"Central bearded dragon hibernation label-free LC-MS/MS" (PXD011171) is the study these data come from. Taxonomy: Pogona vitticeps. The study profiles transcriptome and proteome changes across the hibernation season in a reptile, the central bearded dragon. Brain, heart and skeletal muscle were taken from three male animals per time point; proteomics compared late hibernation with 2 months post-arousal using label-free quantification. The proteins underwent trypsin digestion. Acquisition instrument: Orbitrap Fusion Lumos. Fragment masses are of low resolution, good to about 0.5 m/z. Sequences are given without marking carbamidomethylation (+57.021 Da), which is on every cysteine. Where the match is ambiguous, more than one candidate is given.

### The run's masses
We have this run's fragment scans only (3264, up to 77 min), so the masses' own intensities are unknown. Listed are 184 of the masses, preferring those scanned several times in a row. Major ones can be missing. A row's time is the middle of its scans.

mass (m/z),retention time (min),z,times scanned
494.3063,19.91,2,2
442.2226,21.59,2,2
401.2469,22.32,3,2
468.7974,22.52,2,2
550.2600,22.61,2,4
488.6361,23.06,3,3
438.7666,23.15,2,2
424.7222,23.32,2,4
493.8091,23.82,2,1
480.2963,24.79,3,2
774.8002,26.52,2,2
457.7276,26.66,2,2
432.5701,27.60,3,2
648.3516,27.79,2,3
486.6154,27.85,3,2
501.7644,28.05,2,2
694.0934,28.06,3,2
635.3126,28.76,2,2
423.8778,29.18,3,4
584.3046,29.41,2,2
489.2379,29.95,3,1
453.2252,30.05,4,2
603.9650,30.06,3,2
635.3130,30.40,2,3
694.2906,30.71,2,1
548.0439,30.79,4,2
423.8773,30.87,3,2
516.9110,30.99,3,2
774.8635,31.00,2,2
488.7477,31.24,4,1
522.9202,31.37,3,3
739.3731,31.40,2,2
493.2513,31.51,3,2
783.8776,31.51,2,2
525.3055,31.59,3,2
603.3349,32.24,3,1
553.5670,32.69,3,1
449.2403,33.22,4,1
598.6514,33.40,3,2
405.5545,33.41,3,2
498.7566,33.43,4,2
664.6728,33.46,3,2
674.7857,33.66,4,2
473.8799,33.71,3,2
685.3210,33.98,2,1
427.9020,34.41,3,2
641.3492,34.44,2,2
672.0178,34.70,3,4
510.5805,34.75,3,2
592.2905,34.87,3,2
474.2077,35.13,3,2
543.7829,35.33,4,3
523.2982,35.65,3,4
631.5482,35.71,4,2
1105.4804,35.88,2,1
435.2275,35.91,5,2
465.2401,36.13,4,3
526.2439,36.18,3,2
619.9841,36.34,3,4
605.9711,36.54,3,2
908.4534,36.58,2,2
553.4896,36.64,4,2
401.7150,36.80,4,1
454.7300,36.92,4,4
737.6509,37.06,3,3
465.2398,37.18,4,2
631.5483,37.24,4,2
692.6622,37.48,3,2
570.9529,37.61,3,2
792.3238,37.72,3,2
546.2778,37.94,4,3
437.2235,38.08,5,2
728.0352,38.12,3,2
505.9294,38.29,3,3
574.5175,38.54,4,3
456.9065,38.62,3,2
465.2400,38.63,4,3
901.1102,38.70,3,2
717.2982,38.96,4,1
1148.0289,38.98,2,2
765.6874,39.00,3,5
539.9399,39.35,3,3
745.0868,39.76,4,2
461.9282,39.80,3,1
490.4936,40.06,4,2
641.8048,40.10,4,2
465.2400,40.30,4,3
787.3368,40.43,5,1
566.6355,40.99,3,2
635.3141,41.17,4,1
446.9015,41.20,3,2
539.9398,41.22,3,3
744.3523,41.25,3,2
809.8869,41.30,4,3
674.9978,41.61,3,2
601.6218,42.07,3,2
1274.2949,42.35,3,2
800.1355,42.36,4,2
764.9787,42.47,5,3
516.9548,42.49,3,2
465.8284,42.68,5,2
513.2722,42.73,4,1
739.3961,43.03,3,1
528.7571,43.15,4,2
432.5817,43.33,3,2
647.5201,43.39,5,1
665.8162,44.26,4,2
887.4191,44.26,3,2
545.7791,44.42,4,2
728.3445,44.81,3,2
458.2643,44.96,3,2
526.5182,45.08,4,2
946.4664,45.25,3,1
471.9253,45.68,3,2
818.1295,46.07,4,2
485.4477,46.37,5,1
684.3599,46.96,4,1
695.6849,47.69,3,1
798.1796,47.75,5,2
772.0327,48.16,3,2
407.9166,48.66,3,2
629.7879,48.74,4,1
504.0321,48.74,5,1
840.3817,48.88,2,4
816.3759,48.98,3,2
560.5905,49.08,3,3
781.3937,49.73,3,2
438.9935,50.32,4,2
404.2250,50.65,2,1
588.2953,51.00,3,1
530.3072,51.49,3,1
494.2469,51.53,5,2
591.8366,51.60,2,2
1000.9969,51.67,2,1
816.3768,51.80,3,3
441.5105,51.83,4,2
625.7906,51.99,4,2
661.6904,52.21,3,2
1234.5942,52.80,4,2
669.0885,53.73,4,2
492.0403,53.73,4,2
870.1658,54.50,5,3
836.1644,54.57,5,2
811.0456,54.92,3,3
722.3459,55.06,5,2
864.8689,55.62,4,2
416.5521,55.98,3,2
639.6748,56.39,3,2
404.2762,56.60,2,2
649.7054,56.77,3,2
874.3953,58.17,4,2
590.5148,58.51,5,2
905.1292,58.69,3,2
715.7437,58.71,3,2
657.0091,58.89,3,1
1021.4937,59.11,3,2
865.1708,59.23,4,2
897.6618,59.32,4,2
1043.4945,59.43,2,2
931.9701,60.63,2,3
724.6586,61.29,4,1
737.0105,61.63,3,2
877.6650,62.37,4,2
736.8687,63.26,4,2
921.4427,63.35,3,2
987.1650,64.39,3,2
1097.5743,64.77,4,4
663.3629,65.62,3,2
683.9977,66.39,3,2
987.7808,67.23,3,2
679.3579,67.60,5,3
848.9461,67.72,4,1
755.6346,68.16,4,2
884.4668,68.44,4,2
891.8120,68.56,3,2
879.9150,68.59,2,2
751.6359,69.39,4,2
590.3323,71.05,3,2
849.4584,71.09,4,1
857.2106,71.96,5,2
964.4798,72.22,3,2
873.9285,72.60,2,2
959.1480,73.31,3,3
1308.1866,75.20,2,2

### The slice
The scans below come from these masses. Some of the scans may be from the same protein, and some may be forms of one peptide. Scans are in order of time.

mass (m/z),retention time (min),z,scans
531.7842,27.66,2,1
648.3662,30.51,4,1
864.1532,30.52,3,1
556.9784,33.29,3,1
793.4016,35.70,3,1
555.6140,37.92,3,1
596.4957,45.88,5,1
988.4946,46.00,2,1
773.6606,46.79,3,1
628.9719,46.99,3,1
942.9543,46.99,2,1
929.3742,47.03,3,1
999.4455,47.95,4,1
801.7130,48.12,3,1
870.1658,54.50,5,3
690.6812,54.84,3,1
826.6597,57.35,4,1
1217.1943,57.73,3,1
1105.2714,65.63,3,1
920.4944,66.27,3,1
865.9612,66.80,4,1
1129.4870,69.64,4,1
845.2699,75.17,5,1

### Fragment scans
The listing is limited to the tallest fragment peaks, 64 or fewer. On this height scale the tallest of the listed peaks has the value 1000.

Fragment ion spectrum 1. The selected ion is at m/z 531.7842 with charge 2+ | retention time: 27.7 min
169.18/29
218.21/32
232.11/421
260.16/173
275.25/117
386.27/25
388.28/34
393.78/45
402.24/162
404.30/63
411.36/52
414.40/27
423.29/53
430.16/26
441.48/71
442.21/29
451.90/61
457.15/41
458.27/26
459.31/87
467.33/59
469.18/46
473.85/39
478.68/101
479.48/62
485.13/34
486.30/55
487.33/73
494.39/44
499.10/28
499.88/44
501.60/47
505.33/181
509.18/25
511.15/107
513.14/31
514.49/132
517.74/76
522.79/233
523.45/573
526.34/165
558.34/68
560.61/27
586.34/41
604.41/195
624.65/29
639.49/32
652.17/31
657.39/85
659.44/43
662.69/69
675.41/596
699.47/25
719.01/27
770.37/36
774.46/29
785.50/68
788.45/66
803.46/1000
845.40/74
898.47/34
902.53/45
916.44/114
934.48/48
Matched peaks:
mz,ion
218.21,y2
232.11,a2
260.16,b2
275.25,y3
386.27,y4-H2O
388.28,b3
402.24,y8^2
404.30,y4
442.21,b4-NH3
459.31,b4
487.33,y5-H2O
505.33,y5
522.79,precursor-H2O^2
558.34,b5
586.34,y6-H2O
604.41,y6
657.39,y7-H2O
659.44,b6
675.41,y7
770.37,b7-H2O
785.50,y8-H2O
788.45,b7
803.46,y8
845.40,b8
898.47,b9-H2O
902.53,y9
916.44,b9
Peptide candidates:
1. CVKAVTEGAK [0.99]
From: NADH-ubiquinone oxidoreductase 75 kDa subunit, mitochondrial (NDUFS1, A0ABM5EMY0)

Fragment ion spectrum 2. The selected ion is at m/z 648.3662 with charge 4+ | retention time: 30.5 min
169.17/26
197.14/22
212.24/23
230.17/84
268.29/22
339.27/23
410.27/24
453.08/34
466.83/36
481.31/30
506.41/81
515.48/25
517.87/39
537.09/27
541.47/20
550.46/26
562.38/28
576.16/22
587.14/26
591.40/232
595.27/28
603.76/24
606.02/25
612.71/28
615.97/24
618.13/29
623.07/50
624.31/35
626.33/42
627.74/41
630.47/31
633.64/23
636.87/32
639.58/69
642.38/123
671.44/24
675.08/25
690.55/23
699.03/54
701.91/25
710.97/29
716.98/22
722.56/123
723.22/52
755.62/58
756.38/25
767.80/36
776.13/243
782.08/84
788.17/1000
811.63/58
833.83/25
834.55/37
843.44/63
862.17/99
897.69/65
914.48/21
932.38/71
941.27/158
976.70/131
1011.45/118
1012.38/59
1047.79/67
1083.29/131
Matched peaks:
mz,ion
212.24,b2-H2O
230.17,b2
639.58,b7
671.44,y6
722.56,y23^3
776.13,y15^2
788.17,y25^3
811.63,y16^2
843.44,y8
862.17,y17^2
897.69,y18^2
941.27,y19^2
976.70,y20^2
1047.79,y22^2
1083.29,y23^2
Peptide candidates:
1. TKPVAAAASATAPAKRPASATPGQNKK [0.99]
From: Microtubule-associated protein (LOC110082539, A0ABM5GME4)

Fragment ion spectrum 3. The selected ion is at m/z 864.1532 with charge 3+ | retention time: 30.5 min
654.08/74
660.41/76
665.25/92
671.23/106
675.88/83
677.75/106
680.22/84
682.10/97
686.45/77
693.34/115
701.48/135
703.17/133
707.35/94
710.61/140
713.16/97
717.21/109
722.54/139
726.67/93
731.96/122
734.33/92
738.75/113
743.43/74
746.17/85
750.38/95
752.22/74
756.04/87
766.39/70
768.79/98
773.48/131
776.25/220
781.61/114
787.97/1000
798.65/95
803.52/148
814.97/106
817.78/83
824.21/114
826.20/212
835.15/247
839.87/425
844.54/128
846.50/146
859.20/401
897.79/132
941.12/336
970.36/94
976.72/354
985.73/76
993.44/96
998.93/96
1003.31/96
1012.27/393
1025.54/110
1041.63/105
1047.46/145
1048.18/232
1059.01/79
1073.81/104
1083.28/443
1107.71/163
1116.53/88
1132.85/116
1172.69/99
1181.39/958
The same neutral mass as scan 2, at another charge and at about the same time. The peaks in common include that scan's y6, y15^2, y18^2, y19^2, y20^2, y23^2 and y25^3.
Matched peaks:
mz,ion
671.23,y6
776.25,y15^2
787.97,y25^3
897.79,y18^2
941.12,y19^2
976.72,y20^2
1012.27,y21^2
1083.28,y23^2
1132.85,y24^2
1181.39,y25^2
Peptide candidates:
1. TKPVAAAASATAPAKRPASATPGQNKK [0.90]
From: Microtubule-associated protein (LOC110082539, A0ABM5GME4)

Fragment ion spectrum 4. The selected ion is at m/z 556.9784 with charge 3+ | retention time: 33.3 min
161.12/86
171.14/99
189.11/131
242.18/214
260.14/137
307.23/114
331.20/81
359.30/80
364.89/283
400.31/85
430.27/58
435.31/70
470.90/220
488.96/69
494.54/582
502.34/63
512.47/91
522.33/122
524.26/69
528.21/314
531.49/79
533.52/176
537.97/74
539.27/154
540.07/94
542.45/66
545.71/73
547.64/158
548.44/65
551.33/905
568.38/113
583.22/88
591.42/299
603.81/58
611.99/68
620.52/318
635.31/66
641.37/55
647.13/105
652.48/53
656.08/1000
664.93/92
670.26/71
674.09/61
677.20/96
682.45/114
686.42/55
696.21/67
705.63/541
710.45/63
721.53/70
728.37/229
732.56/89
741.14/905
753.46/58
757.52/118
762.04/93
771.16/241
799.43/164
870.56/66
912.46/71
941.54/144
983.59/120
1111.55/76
Matched peaks:
mz,ion
161.12,a2
171.14,b2-H2O
189.11,b2
242.18,b3-H2O
260.14,b3
307.23,y2
331.20,a4
359.30,b4
364.89,y6^2
400.31,y7^2
430.27,b5
435.31,y3
470.90,y13^3
494.54,y14^3
528.21,y15^3
551.33,precursor-H2O^3
568.38,b12^2
591.42,y5
620.52,y11^2
656.08,y12^2
686.42,b7
705.63,y13^2
710.45,y6-H2O
728.37,y6
741.14,y14^2
757.52,b8
762.04,b15^2
799.43,y7
870.56,b9
912.46,y8
941.54,b10
983.59,y9
1111.55,y10
Peptide candidates:
1. STAVAKQALAHGVKCK [0.99]
From: Aconitate hydratase, mitochondrial (ACO2, A0A6J0T4R1)

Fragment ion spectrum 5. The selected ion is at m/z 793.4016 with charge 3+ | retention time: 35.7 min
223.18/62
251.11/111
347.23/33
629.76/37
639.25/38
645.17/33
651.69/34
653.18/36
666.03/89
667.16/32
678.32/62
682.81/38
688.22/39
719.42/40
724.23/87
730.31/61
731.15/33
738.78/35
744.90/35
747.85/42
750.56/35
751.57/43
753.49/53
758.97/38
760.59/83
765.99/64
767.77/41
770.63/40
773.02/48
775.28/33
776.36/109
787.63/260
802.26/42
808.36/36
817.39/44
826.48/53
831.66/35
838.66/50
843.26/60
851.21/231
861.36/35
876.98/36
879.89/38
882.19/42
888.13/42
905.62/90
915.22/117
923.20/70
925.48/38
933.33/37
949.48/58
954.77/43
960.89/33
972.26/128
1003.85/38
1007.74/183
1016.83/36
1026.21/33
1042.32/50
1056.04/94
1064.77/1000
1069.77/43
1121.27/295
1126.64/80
Matched peaks:
mz,ion
223.18,a2
251.11,b2
347.23,b3-H2O
666.03,y14^2
678.32,b6
775.28,b7
787.63,precursor-H2O^3
851.21,y18^2
972.26,y20^2
1007.74,y21^2
1064.77,y22^2
1121.27,y23^2
Peptide candidates:
1. HLNANQPASDRAVAGNGVGSTSVR [0.90]
From: E3 ubiquitin-protein ligase (RNF146, A0A6J0TDB2)

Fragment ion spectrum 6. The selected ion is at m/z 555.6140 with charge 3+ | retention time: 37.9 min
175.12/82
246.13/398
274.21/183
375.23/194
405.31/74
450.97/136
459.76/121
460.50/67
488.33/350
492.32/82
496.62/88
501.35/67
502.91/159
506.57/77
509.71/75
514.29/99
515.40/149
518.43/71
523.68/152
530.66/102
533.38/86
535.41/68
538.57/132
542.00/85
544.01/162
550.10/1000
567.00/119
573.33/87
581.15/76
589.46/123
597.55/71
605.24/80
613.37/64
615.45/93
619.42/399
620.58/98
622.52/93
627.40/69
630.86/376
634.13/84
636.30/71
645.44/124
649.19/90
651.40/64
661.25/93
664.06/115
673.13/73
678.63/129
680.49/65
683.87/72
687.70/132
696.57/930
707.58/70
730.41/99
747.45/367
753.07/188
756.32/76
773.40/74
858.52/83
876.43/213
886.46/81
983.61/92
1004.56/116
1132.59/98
Matched peaks:
mz,ion
175.12,y1
246.13,a2
274.21,b2
375.23,y3
405.31,b3
450.97,b7-H2O^2
459.76,b7^2
488.33,y4
502.91,y8^2
523.68,b8^2
533.38,b4
567.00,y9^2
589.46,b9^2
619.42,y5
620.58,y5 M+1
630.86,y10^2
661.25,b5
696.57,y11^2
730.41,y6-NH3
747.45,y6
753.07,y12^2
876.43,y7
1004.56,y8
1132.59,y9
Peptide candidates:
1. CLMKQKEQMIAER [0.99]
From: NADH dehydrogenase [ubiquinone] 1 beta subcomplex subunit 10 (NDUFB10, A0ABM5F100)

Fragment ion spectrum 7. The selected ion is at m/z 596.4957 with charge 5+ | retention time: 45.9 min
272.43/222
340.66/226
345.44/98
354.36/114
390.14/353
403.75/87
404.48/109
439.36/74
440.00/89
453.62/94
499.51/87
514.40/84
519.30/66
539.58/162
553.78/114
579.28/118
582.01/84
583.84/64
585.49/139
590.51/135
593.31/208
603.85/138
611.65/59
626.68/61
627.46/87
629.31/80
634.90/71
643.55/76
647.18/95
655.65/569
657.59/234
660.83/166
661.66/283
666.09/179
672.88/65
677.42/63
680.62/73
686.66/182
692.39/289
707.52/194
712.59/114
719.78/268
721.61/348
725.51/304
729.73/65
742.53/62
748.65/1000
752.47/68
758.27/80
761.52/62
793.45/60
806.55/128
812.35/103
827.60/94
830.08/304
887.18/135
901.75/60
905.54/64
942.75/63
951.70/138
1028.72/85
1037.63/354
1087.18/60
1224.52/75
Matched peaks:
mz,ion
272.43,y2
354.36,b6^2
403.75,b7^2
453.62,b8^2
499.51,y14^3
514.40,y4
539.58,b10^2
553.78,y15^3
585.49,y5
590.51,b5-H2O
593.31,precursor-H2O^5
603.85,b11^2
655.65,y12^2
692.39,y19^3
707.52,b6
742.53,b13^2
748.65,y14^2
758.27,y21^3
793.45,y7
806.55,b7
830.08,y15^2
887.18,y16^2
951.70,y17^2
1037.63,y19^2
1087.18,y20^2
Peptide candidates:
1. HGVKWVVVGDENYGEGSSREHAALEPR [0.99]
From: Aconitate hydratase, mitochondrial (ACO2, A0A6J0T4R1)

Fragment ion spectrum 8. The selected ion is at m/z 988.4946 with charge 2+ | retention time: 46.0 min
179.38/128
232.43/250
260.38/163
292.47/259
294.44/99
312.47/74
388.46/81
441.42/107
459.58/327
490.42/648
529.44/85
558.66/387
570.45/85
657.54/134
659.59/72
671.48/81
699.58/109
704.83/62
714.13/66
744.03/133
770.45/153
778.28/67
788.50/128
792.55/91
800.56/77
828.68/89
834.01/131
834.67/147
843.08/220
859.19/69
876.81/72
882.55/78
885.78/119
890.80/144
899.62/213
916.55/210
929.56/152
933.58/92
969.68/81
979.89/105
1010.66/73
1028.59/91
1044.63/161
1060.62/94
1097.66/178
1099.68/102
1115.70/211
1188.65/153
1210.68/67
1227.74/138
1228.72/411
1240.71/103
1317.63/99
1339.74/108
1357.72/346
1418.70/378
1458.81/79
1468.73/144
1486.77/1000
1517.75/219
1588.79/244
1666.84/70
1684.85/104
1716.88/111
Relative to scan 1, the neutral mass is about 913.42 Da heavier. Shared peaks include that scan's b2, b3, b4, b7 and b9. Moved by the same mass: that scan's y3 to 1188.65 (y11 here), y4 to 1317.63 (y12 here), y5 to 1418.70 (y13 here), y6 to 1517.75 (y14 here), y7 to 1588.79 (y15 here).
Matched peaks:
mz,ion
260.38,b2
388.46,b3
441.42,b4-H2O
459.58,b4
490.42,y4
558.66,b11^2 or b5
744.03,b14^2
770.45,b7-H2O
788.50,b7
792.55,b15^2
843.08,b16^2
859.19,y16^2
916.55,b9
979.89,precursor-H2O^2
1044.63,b10
1060.62,y9
1097.66,b11-H2O
1115.70,b11
1188.65,y11
1210.68,b12-H2O
1228.72,b12
1317.63,y12
1339.74,b13-H2O
1357.72,b13
1418.70,y13
1458.81,a14
1468.73,b14-H2O
1486.77,b14
1517.75,y14
1588.79,y15
1666.84,b16-H2O
1684.85,b16
1716.88,y16
Peptide candidates:
1. CVKAVTEGAKAIEEPTIC [0.99]
From: NADH-ubiquinone oxidoreductase 75 kDa subunit, mitochondrial (NDUFS1, A0ABM5EMY0)

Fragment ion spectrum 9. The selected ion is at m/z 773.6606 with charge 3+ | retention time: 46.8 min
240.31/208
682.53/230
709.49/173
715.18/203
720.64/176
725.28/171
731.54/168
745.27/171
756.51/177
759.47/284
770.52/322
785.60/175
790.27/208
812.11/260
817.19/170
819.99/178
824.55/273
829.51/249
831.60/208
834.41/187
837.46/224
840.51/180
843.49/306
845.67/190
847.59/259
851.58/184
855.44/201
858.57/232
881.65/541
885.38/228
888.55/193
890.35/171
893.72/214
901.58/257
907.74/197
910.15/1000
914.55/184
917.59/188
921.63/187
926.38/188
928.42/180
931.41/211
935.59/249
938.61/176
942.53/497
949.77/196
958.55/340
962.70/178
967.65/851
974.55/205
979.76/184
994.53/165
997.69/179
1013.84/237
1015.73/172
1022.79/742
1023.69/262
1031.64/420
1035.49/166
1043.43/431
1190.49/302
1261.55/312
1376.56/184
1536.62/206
Matched peaks:
mz,ion
770.52,y5
855.44,b16^2
881.65,y14^2
885.38,y6
910.15,y15^2
926.38,b9-NH3
942.53,y7
958.55,y16-H2O^2
967.65,y16^2
1031.64,y17^2
1043.43,y8
1190.49,y9
1261.55,y10
1376.56,y11
1536.62,y12
Peptide candidates:
1. GTVQDGPQCDAFTGDCFCKR [0.99]
From: Laminin subunit beta-2 (LAMB2, A0A6J0TR89)

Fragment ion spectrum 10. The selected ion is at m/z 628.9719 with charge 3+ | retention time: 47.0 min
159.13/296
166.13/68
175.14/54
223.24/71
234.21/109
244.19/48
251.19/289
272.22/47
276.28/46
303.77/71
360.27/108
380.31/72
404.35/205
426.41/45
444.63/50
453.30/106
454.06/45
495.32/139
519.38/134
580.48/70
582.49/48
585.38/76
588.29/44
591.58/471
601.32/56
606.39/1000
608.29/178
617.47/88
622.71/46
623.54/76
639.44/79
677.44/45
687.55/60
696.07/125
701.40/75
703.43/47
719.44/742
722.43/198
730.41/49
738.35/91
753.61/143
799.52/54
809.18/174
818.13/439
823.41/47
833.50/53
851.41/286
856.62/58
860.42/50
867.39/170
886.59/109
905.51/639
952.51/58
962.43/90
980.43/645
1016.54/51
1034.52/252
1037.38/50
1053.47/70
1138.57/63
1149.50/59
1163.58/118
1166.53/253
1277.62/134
Matched peaks:
mz,ion
159.13,W immonium
175.14,y1
223.24,a2
251.19,b2
276.28,y2
303.77,y5^2
360.27,y6^2
380.31,b3
404.35,y3
426.41,b7^2
453.30,y7^2
495.32,b4
519.38,y4
582.49,y9^2
588.29,y5-H2O
591.58,y14^3
606.39,y5
608.29,b5
639.44,y10^2
696.07,y11^2
701.40,y6-H2O
719.44,y6
722.43,b6
753.61,y12^2
818.13,y13^2
833.50,b7-H2O
851.41,b7
886.59,y14^2
905.51,y7
962.43,b8-H2O
980.43,b8
1016.54,y8-H2O
1034.52,y8
1149.50,b9-NH3
1163.58,y9
1166.53,b9
1277.62,y10
Peptide candidates:
1. LHEDINEEWISDKTR [0.99]
From: NADH-ubiquinone oxidoreductase 75 kDa subunit, mitochondrial (NDUFS1, A0ABM5EMY0)

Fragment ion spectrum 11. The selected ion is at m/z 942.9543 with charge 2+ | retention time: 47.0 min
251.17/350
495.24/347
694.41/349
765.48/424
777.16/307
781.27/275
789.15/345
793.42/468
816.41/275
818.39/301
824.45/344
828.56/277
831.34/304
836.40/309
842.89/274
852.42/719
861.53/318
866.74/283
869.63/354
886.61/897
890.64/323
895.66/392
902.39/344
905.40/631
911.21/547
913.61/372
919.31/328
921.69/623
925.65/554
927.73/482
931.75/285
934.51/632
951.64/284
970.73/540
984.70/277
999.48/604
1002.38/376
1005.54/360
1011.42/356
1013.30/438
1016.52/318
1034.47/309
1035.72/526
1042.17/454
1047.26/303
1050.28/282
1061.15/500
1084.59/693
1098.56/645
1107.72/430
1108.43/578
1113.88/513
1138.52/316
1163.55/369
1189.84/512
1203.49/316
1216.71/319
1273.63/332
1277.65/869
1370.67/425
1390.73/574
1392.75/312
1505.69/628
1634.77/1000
The same neutral mass as scan 10, in a different charge state and at about the same time. The peaks in common include scan 10's b2, b4, y7, y8, y9, y10 and y14^2.
Matched peaks:
mz,ion
251.17,b2
495.24,b4
886.61,y14^2
905.40,y7
1034.47,y8
1163.55,y9
1277.65,y10
1390.73,y11
1505.69,y12
1634.77,y13
Peptide candidates:
1. LHEDINEEWISDKTR [0.99]
From: NADH-ubiquinone oxidoreductase 75 kDa subunit, mitochondrial (NDUFS1, A0ABM5EMY0)

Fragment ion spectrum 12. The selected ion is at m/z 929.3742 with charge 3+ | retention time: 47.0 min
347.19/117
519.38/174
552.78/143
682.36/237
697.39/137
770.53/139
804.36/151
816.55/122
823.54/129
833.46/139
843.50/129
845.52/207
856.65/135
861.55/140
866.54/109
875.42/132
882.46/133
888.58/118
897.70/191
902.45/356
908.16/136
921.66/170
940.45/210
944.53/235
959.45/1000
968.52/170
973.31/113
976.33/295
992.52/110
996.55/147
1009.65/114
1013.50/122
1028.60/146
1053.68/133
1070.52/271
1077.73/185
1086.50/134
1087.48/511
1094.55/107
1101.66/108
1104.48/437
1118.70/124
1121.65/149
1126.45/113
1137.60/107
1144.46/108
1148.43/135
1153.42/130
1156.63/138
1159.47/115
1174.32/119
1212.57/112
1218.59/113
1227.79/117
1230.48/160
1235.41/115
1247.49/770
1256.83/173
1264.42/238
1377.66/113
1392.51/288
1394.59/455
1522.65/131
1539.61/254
Matched peaks:
mz,ion
347.19,y3
519.38,y5
552.78,b9^2
682.36,y6
770.53,b12^2
804.36,b6
845.52,y7
902.45,y8
959.45,y9
976.33,b8
1070.52,y10-NH3
1086.50,b9-H2O
1087.48,y10
1104.48,b9
1230.48,y11-NH3
1247.49,y11
1264.42,b10
1392.51,b11
1394.59,y12
1522.65,y13
1539.61,b12
Peptide candidates:
1. CLYHTEGDQCQFCQGGYYGDATR [0.99]
From: Laminin subunit beta-2 (LAMB2, A0A6J0TR89)

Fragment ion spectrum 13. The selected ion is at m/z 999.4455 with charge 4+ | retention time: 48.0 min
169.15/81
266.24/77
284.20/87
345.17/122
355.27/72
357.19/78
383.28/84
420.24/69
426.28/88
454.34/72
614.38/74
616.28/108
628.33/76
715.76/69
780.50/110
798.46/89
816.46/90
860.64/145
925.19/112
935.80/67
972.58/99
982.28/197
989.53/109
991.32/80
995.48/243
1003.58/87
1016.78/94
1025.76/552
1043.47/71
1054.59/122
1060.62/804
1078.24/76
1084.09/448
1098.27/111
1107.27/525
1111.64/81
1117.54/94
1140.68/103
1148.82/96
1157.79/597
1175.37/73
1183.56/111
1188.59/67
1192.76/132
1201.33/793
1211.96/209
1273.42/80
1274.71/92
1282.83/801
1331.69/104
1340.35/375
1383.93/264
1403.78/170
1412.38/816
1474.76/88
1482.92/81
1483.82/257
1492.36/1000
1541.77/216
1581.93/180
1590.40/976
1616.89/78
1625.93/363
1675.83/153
Matched peaks:
mz,ion
345.17,b3-H2O
628.33,b6-H2O
715.76,y11^2
780.50,y12^2
798.46,b8-H2O
816.46,b8
860.64,y13^2
925.19,y14^2
935.80,y23-H2O^3
972.58,y7-NH3
982.28,y15^2
989.53,y7
1025.76,y16^2
1043.47,y8-NH3
1060.62,y8
1078.24,y27-H2O^3
1084.09,y27^3
1107.27,y17^2
1117.54,y28^3
1157.79,y18^2
1188.59,y9
1201.33,y19^2
1211.96,y31^3
1282.83,y20^2
1340.35,y21^2
1383.93,y22^2
1412.38,y23^2
1492.36,y24^2
1541.77,y25^2 or y12-H2O
1590.40,y26^2
1616.89,y27-H2O^2
1625.93,y27^2
Peptide candidates:
1. TTCPSVVAPVCGSDYSTYSNECELEKAQCNQQRR [0.99]
From: Agrin (AGRN, A0A6J0SNG6)

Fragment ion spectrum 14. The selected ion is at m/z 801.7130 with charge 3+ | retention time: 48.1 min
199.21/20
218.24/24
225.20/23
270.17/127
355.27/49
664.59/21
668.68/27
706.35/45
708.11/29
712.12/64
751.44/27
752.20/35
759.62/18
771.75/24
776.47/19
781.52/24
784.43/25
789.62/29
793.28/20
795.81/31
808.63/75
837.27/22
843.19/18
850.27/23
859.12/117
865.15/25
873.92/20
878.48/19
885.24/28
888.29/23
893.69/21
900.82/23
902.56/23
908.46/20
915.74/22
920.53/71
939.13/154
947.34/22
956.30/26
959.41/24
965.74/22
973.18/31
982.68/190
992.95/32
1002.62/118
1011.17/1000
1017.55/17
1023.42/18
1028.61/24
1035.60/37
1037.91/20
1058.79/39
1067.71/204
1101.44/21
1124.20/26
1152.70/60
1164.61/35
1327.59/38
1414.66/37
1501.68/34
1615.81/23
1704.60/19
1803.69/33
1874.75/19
Matched peaks:
mz,ion
218.24,y2
270.17,b3
355.27,a4
664.59,y12^2
708.11,y13^2
751.44,y14^2
789.62,y8
795.81,precursor-H2O^3
808.63,y15^2
859.12,y16^2
920.53,y9
939.13,y17^2
982.68,y18^2
1002.62,y19-NH3^2
1011.17,y19^2
1035.60,y10
1067.71,y20^2
1124.20,y21^2
1152.70,y22^2
1164.61,y11
1327.59,y12
1414.66,y13
1501.68,y14
1615.81,y15
Peptide candidates:
1. VGLIGSCTNSSYEDMGRSTAVAK [0.99]
From: Aconitate hydratase, mitochondrial (ACO2, A0A6J0T4R1)

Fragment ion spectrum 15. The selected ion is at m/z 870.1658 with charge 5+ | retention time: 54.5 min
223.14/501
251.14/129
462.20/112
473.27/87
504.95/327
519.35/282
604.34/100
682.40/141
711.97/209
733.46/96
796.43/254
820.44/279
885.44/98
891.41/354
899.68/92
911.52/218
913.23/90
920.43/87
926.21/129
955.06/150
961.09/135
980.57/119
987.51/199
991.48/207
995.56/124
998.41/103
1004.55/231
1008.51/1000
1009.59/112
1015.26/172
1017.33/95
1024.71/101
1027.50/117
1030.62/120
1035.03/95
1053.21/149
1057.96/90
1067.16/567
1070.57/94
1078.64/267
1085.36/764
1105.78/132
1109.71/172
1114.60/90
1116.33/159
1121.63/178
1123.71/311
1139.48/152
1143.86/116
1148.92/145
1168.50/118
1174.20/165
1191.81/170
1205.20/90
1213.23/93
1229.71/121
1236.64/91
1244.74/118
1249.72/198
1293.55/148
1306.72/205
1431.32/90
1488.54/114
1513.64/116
Matched peaks:
mz,ion
223.14,a2
251.14,b2
462.20,y4
504.95,y9^2
519.35,y5
682.40,y6
733.46,y20^3
796.43,y7
911.52,y8
991.48,y9-NH3
995.56,y26^3
1008.51,y9
1009.59,y9 M+1
1085.36,y29^3
1121.63,y10
1123.71,b19^2
1236.64,y11
1293.55,y12 or y34-H2O^3
1513.64,y14
Peptide candidates:
1. SYNSYNDSYPDGHDSQYRPFMGHDGYGDLPDNYGSLSR [0.99]
From: Splicing regulator ARVCF isoform X1 (ARVCF, A0ABM5F324)

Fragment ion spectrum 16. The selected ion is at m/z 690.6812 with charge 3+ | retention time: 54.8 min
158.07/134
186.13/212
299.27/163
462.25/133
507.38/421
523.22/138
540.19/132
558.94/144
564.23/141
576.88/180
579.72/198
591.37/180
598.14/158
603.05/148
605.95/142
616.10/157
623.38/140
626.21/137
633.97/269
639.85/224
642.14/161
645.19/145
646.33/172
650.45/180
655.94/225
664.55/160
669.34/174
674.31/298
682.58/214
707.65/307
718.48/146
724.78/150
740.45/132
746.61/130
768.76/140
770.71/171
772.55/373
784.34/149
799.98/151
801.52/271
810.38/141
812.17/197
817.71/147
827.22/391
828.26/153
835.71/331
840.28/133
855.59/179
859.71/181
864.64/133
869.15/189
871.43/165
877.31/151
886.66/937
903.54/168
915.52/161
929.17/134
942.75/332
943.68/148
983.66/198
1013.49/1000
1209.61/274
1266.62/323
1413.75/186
Matched peaks:
mz,ion
158.07,a2
186.13,b2
299.27,b3
507.38,y8^2
591.37,y15^3
633.97,y11^2
707.65,y12^2
801.52,y6
835.71,y14^2
886.66,y15^2
942.75,y16^2
1013.49,y8
1209.61,y10
1266.62,y11
1413.75,y12
Peptide candidates:
1. NALTQEFGPVPDTARYYK [0.90]
From: Aconitate hydratase, mitochondrial (ACO2, A0A6J0T4R1)

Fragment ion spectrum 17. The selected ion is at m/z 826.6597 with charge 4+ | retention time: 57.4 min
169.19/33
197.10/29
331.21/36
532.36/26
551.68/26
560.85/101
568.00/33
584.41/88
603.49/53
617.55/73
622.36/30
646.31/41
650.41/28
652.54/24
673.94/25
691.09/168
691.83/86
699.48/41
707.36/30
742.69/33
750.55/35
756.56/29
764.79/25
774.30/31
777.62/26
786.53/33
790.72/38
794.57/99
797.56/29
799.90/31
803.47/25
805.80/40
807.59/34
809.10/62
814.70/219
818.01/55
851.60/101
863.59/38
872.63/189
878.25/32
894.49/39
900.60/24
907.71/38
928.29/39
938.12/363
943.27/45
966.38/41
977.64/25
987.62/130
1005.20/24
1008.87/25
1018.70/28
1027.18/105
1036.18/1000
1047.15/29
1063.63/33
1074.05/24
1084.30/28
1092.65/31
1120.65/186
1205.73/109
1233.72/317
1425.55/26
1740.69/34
Matched peaks:
mz,ion
331.21,y2
532.36,b10^2
560.85,b11^2
584.41,b5
617.55,b12^2
646.31,y5
691.09,y19^3
699.48,y12^2
786.53,y14^2
794.57,b7
814.70,y15^2
851.60,b8
863.59,y16-H2O^2
872.63,y16^2
938.12,y17^2
987.62,y18^2
1027.18,y19-H2O^2
1036.18,y19^2
1063.63,b10
1120.65,b11
1205.73,a12
1233.72,b12
Peptide candidates:
1. TVRQVPLGPDGLPVMDGSSPMGSYTDSIDRR [0.99]
From: Splicing regulator ARVCF isoform X1 (ARVCF, A0ABM5F324)

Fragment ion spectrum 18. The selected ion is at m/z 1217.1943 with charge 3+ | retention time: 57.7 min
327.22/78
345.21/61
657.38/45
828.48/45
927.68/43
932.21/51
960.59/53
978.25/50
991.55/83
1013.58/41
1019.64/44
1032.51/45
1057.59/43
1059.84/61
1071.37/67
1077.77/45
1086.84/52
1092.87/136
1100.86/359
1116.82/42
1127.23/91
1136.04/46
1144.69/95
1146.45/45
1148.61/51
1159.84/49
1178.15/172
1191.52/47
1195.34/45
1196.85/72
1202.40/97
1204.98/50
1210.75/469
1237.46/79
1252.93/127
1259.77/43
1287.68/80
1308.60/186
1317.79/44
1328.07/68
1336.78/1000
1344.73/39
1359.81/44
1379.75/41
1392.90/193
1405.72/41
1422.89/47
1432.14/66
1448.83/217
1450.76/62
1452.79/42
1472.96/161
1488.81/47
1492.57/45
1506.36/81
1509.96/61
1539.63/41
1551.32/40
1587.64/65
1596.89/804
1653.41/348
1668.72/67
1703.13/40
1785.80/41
Matched peaks:
mz,ion
327.22,b4-H2O
345.21,b4
657.38,y5
828.48,y7
978.25,b9
991.55,y8 or b18^2
1057.59,b10-H2O
1127.23,b20-H2O^2 or y19^2
1136.04,b20^2
1178.15,y20^2
1259.77,y21^2
1308.60,y11
1336.78,y23^2
1379.75,y12
1392.90,y24^2
1472.96,y25^2
1539.63,y13
1596.89,y27^2
1653.41,y28^2
1668.72,y14
Peptide candidates:
1. SGTVICSCLPGYTGPRCDECAPGYYGNPWQAR [0.99]
From: Laminin subunit beta-2 (LAMB2, A0A6J0TR89)

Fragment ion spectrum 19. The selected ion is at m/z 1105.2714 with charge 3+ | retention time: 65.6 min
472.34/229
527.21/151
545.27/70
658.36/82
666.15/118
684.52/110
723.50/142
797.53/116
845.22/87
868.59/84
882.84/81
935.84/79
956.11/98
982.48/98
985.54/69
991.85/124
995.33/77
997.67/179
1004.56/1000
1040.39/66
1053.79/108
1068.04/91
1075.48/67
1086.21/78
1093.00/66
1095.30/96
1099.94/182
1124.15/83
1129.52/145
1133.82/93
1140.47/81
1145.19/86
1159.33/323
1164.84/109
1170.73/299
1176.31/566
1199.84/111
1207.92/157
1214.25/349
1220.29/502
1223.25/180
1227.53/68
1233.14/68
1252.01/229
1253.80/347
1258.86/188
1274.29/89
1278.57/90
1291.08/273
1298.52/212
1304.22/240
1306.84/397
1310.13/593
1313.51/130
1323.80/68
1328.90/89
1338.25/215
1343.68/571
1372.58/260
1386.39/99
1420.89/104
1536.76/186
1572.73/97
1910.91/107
Matched peaks:
mz,ion
472.34,y4
684.52,b6
797.53,b7
868.59,b8
956.11,y16^2
982.48,y8
997.67,b9
1004.56,y17^2
1093.00,b20^2
1129.52,y9
1159.33,y20^2
1207.92,b11
1227.53,y10-NH3
1306.84,b12
1372.58,y11 or y24^2
1572.73,y13
1910.91,y16
Peptide candidates:
1. TVNQKLLAEPLVPPQLTVKDFYMTDPISR [0.90]
From: NADH-ubiquinone oxidoreductase 75 kDa subunit, mitochondrial (NDUFS1, A0ABM5EMY0)

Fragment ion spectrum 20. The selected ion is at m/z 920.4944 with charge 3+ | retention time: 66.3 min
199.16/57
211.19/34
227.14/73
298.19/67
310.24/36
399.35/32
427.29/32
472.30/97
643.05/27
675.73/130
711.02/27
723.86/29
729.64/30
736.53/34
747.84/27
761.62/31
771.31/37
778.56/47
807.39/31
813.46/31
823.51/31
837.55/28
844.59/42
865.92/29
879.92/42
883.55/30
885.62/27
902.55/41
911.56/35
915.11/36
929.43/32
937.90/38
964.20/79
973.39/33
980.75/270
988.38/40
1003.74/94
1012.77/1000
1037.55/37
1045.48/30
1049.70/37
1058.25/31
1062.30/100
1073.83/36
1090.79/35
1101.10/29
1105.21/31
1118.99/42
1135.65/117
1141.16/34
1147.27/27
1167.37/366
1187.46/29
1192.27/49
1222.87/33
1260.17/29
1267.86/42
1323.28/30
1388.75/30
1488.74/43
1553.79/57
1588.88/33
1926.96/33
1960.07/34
Matched peaks:
mz,ion
199.16,a2
227.14,b2
298.19,b3
427.29,b4
472.30,y4
675.73,y17^3
736.53,b7
778.56,y20^3
902.55,a9
964.20,y16^2
1003.74,y17-H2O^2
1012.77,y17^2
1062.30,y18^2
1135.65,b20-H2O^2
1167.37,y20^2
1388.75,y11
1588.88,y13
1926.96,y16
Peptide candidates:
1. LLAEPLVPPQLTVKDFYM(ox)TDPISR [0.99]
From: NADH-ubiquinone oxidoreductase 75 kDa subunit, mitochondrial (NDUFS1, A0ABM5EMY0)

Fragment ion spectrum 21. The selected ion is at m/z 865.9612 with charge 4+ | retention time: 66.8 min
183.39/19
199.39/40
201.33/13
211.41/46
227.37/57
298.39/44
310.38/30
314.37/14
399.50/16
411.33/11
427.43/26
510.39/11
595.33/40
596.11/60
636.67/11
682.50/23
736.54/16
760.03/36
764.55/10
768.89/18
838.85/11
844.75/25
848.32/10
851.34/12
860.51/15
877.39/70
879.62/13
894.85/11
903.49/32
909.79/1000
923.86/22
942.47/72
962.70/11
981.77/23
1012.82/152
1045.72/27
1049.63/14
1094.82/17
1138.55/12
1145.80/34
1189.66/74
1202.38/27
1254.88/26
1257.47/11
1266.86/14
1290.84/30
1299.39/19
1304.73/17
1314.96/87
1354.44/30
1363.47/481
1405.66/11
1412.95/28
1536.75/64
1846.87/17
Against scan 20, the neutral mass is about 701.35 Da heavier. Shared peaks include scan 20's b2, b3 and b4. Moved by the same mass, divided by the ion's charge: scan 20's y16^2 to 1314.96 (y23^2 here), y18^2 to 1412.95 (y25^2 here).
Matched peaks:
mz,ion
199.39,a2
227.37,b2
298.39,b3
427.43,b4
595.33,y11^2
844.75,y22^3
942.47,y25^3
981.77,y17^2
1045.72,y18^2
1145.80,y20^2
1189.66,y11
1202.38,y21^2
1254.88,b12-H2O
1314.96,y23^2
1363.47,y24^2 or b24^2
1412.95,y25^2
1536.75,y14
Peptide candidates:
1. LLAEPLVPPQLTVKDFYMTDPISRASQTMAK [0.99]
From: NADH-ubiquinone oxidoreductase 75 kDa subunit, mitochondrial (NDUFS1, A0ABM5EMY0)

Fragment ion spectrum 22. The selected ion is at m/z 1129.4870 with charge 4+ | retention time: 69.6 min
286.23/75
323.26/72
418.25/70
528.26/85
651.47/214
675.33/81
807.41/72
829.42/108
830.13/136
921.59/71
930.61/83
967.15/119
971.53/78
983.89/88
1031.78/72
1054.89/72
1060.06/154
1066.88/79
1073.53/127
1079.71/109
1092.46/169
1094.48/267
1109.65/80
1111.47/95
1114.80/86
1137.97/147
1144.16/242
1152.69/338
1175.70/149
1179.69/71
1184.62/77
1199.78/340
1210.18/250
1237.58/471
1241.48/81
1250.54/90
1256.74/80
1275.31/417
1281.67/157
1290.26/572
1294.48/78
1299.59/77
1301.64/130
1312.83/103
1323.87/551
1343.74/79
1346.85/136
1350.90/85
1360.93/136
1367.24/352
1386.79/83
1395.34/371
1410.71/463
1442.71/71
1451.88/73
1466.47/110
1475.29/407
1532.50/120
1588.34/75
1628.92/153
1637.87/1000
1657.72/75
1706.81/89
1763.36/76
Matched peaks:
mz,ion
286.23,b3
418.25,y3
528.26,b5-H2O
651.47,y11^2
675.33,b6-H2O
807.41,y7-NH3
829.42,y14^2
930.61,y24^3
967.15,y16^2
983.89,y25^3
1031.78,y17^2
1060.06,y18^2 or y27^3
1079.71,y19-H2O^2
1092.46,y28^3
1137.97,y29^3
1152.69,y20^2
1210.18,y21^2
1237.58,y32^3
1241.48,b11
1275.31,y33^3
1290.26,y22^2
1301.64,y11
1323.87,y34^3
1346.85,y23^2
1367.24,y35^3
1395.34,y24^2
1410.71,y36^3
1451.88,b13
1475.29,y25^2
1532.50,y26^2
1628.92,y28-H2O^2
1637.87,y28^2
1657.72,y14
1763.36,y30^2
Peptide candidates:
1. EGVMEFLLANHPLDCPICDQGGECDLQDQSMMFGSDRSR [0.99]
From: NADH-ubiquinone oxidoreductase 75 kDa subunit, mitochondrial (NDUFS1, A0ABM5EMY0)

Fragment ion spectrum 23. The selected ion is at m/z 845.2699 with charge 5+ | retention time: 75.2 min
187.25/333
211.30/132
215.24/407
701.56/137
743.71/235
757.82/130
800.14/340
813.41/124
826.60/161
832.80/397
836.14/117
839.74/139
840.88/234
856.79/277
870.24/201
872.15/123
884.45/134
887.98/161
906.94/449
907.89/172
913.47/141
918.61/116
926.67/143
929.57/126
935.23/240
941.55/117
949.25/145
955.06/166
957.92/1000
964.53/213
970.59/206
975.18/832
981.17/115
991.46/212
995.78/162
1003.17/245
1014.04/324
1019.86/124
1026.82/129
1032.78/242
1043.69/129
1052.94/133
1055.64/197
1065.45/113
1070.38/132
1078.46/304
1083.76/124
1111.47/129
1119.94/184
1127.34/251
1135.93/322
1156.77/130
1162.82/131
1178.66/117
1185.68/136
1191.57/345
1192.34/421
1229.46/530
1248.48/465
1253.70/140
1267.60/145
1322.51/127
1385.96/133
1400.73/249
Matched peaks: no ion series assigned
Peptide candidates: no peptide assigned

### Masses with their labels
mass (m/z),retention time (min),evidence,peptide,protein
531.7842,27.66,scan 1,CVKAVTEGAK,NDUFS1
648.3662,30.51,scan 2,TKPVAAAASATAPAKRPASATPGQNKK,Microtubule-associated protein (A0ABM5GME4)
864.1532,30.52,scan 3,TKPVAAAASATAPAKRPASATPGQNKK,Microtubule-associated protein (A0ABM5GME4)
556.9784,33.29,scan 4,STAVAKQALAHGVKCK,ACO2
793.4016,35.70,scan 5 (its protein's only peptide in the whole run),HLNANQPASDRAVAGNGVGSTSVR,RNF146 (rests on one peptide)
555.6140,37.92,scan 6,CLMKQKEQMIAER,NDUFB10
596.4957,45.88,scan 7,HGVKWVVVGDENYGEGSSREHAALEPR,ACO2
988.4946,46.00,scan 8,CVKAVTEGAKAIEEPTIC,NDUFS1
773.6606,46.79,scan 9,GTVQDGPQCDAFTGDCFCKR,LAMB2
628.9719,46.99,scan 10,LHEDINEEWISDKTR,NDUFS1
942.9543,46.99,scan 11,LHEDINEEWISDKTR,NDUFS1
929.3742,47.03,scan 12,CLYHTEGDQCQFCQGGYYGDATR,LAMB2
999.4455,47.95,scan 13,TTCPSVVAPVCGSDYSTYSNECELEKAQCNQQRR,AGRN
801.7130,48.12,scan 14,VGLIGSCTNSSYEDMGRSTAVAK,ACO2
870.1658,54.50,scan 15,SYNSYNDSYPDGHDSQYRPFMGHDGYGDLPDNYGSLSR,ARVCF
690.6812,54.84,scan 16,NALTQEFGPVPDTARYYK,ACO2
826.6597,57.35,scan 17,TVRQVPLGPDGLPVMDGSSPMGSYTDSIDRR,ARVCF
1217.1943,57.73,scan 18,SGTVICSCLPGYTGPRCDECAPGYYGNPWQAR,LAMB2
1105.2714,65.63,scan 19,TVNQKLLAEPLVPPQLTVKDFYMTDPISR,NDUFS1
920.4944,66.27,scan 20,LLAEPLVPPQLTVKDFYM(ox)TDPISR,NDUFS1
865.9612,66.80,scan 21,LLAEPLVPPQLTVKDFYMTDPISRASQTMAK,NDUFS1
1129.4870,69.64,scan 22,EGVMEFLLANHPLDCPICDQGGECDLQDQSMMFGSDRSR,NDUFS1
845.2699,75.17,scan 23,unknown,-

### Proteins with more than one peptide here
- Scans 1, 8, 10, 11, 19, 20, 21 and 22: 7 peptides of NADH-ubiquinone oxidoreductase 75 kDa subunit, mitochondrial (NDUFS1, A0ABM5EMY0). These scans cover residues 115-153, 278-292 and 675-728 of its 728 residues.
- Scans 4, 7, 14 and 16: 4 peptides of Aconitate hydratase, mitochondrial (ACO2, A0A6J0T4R1). These scans cover residues 381-413, 636-653 and 655-681 of its 783 residues.
- Scans 9, 12 and 18: 3 peptides of Laminin subunit beta-2 (LAMB2, A0A6J0TR89). These scans cover residues 459-478, 929-960 and 990-1012 of its 1776 residues.
- Scans 15 and 17: 2 peptides of Splicing regulator ARVCF isoform X1 (ARVCF, A0ABM5F324). These scans cover residues 137-167 and 187-224 of its 1029 residues.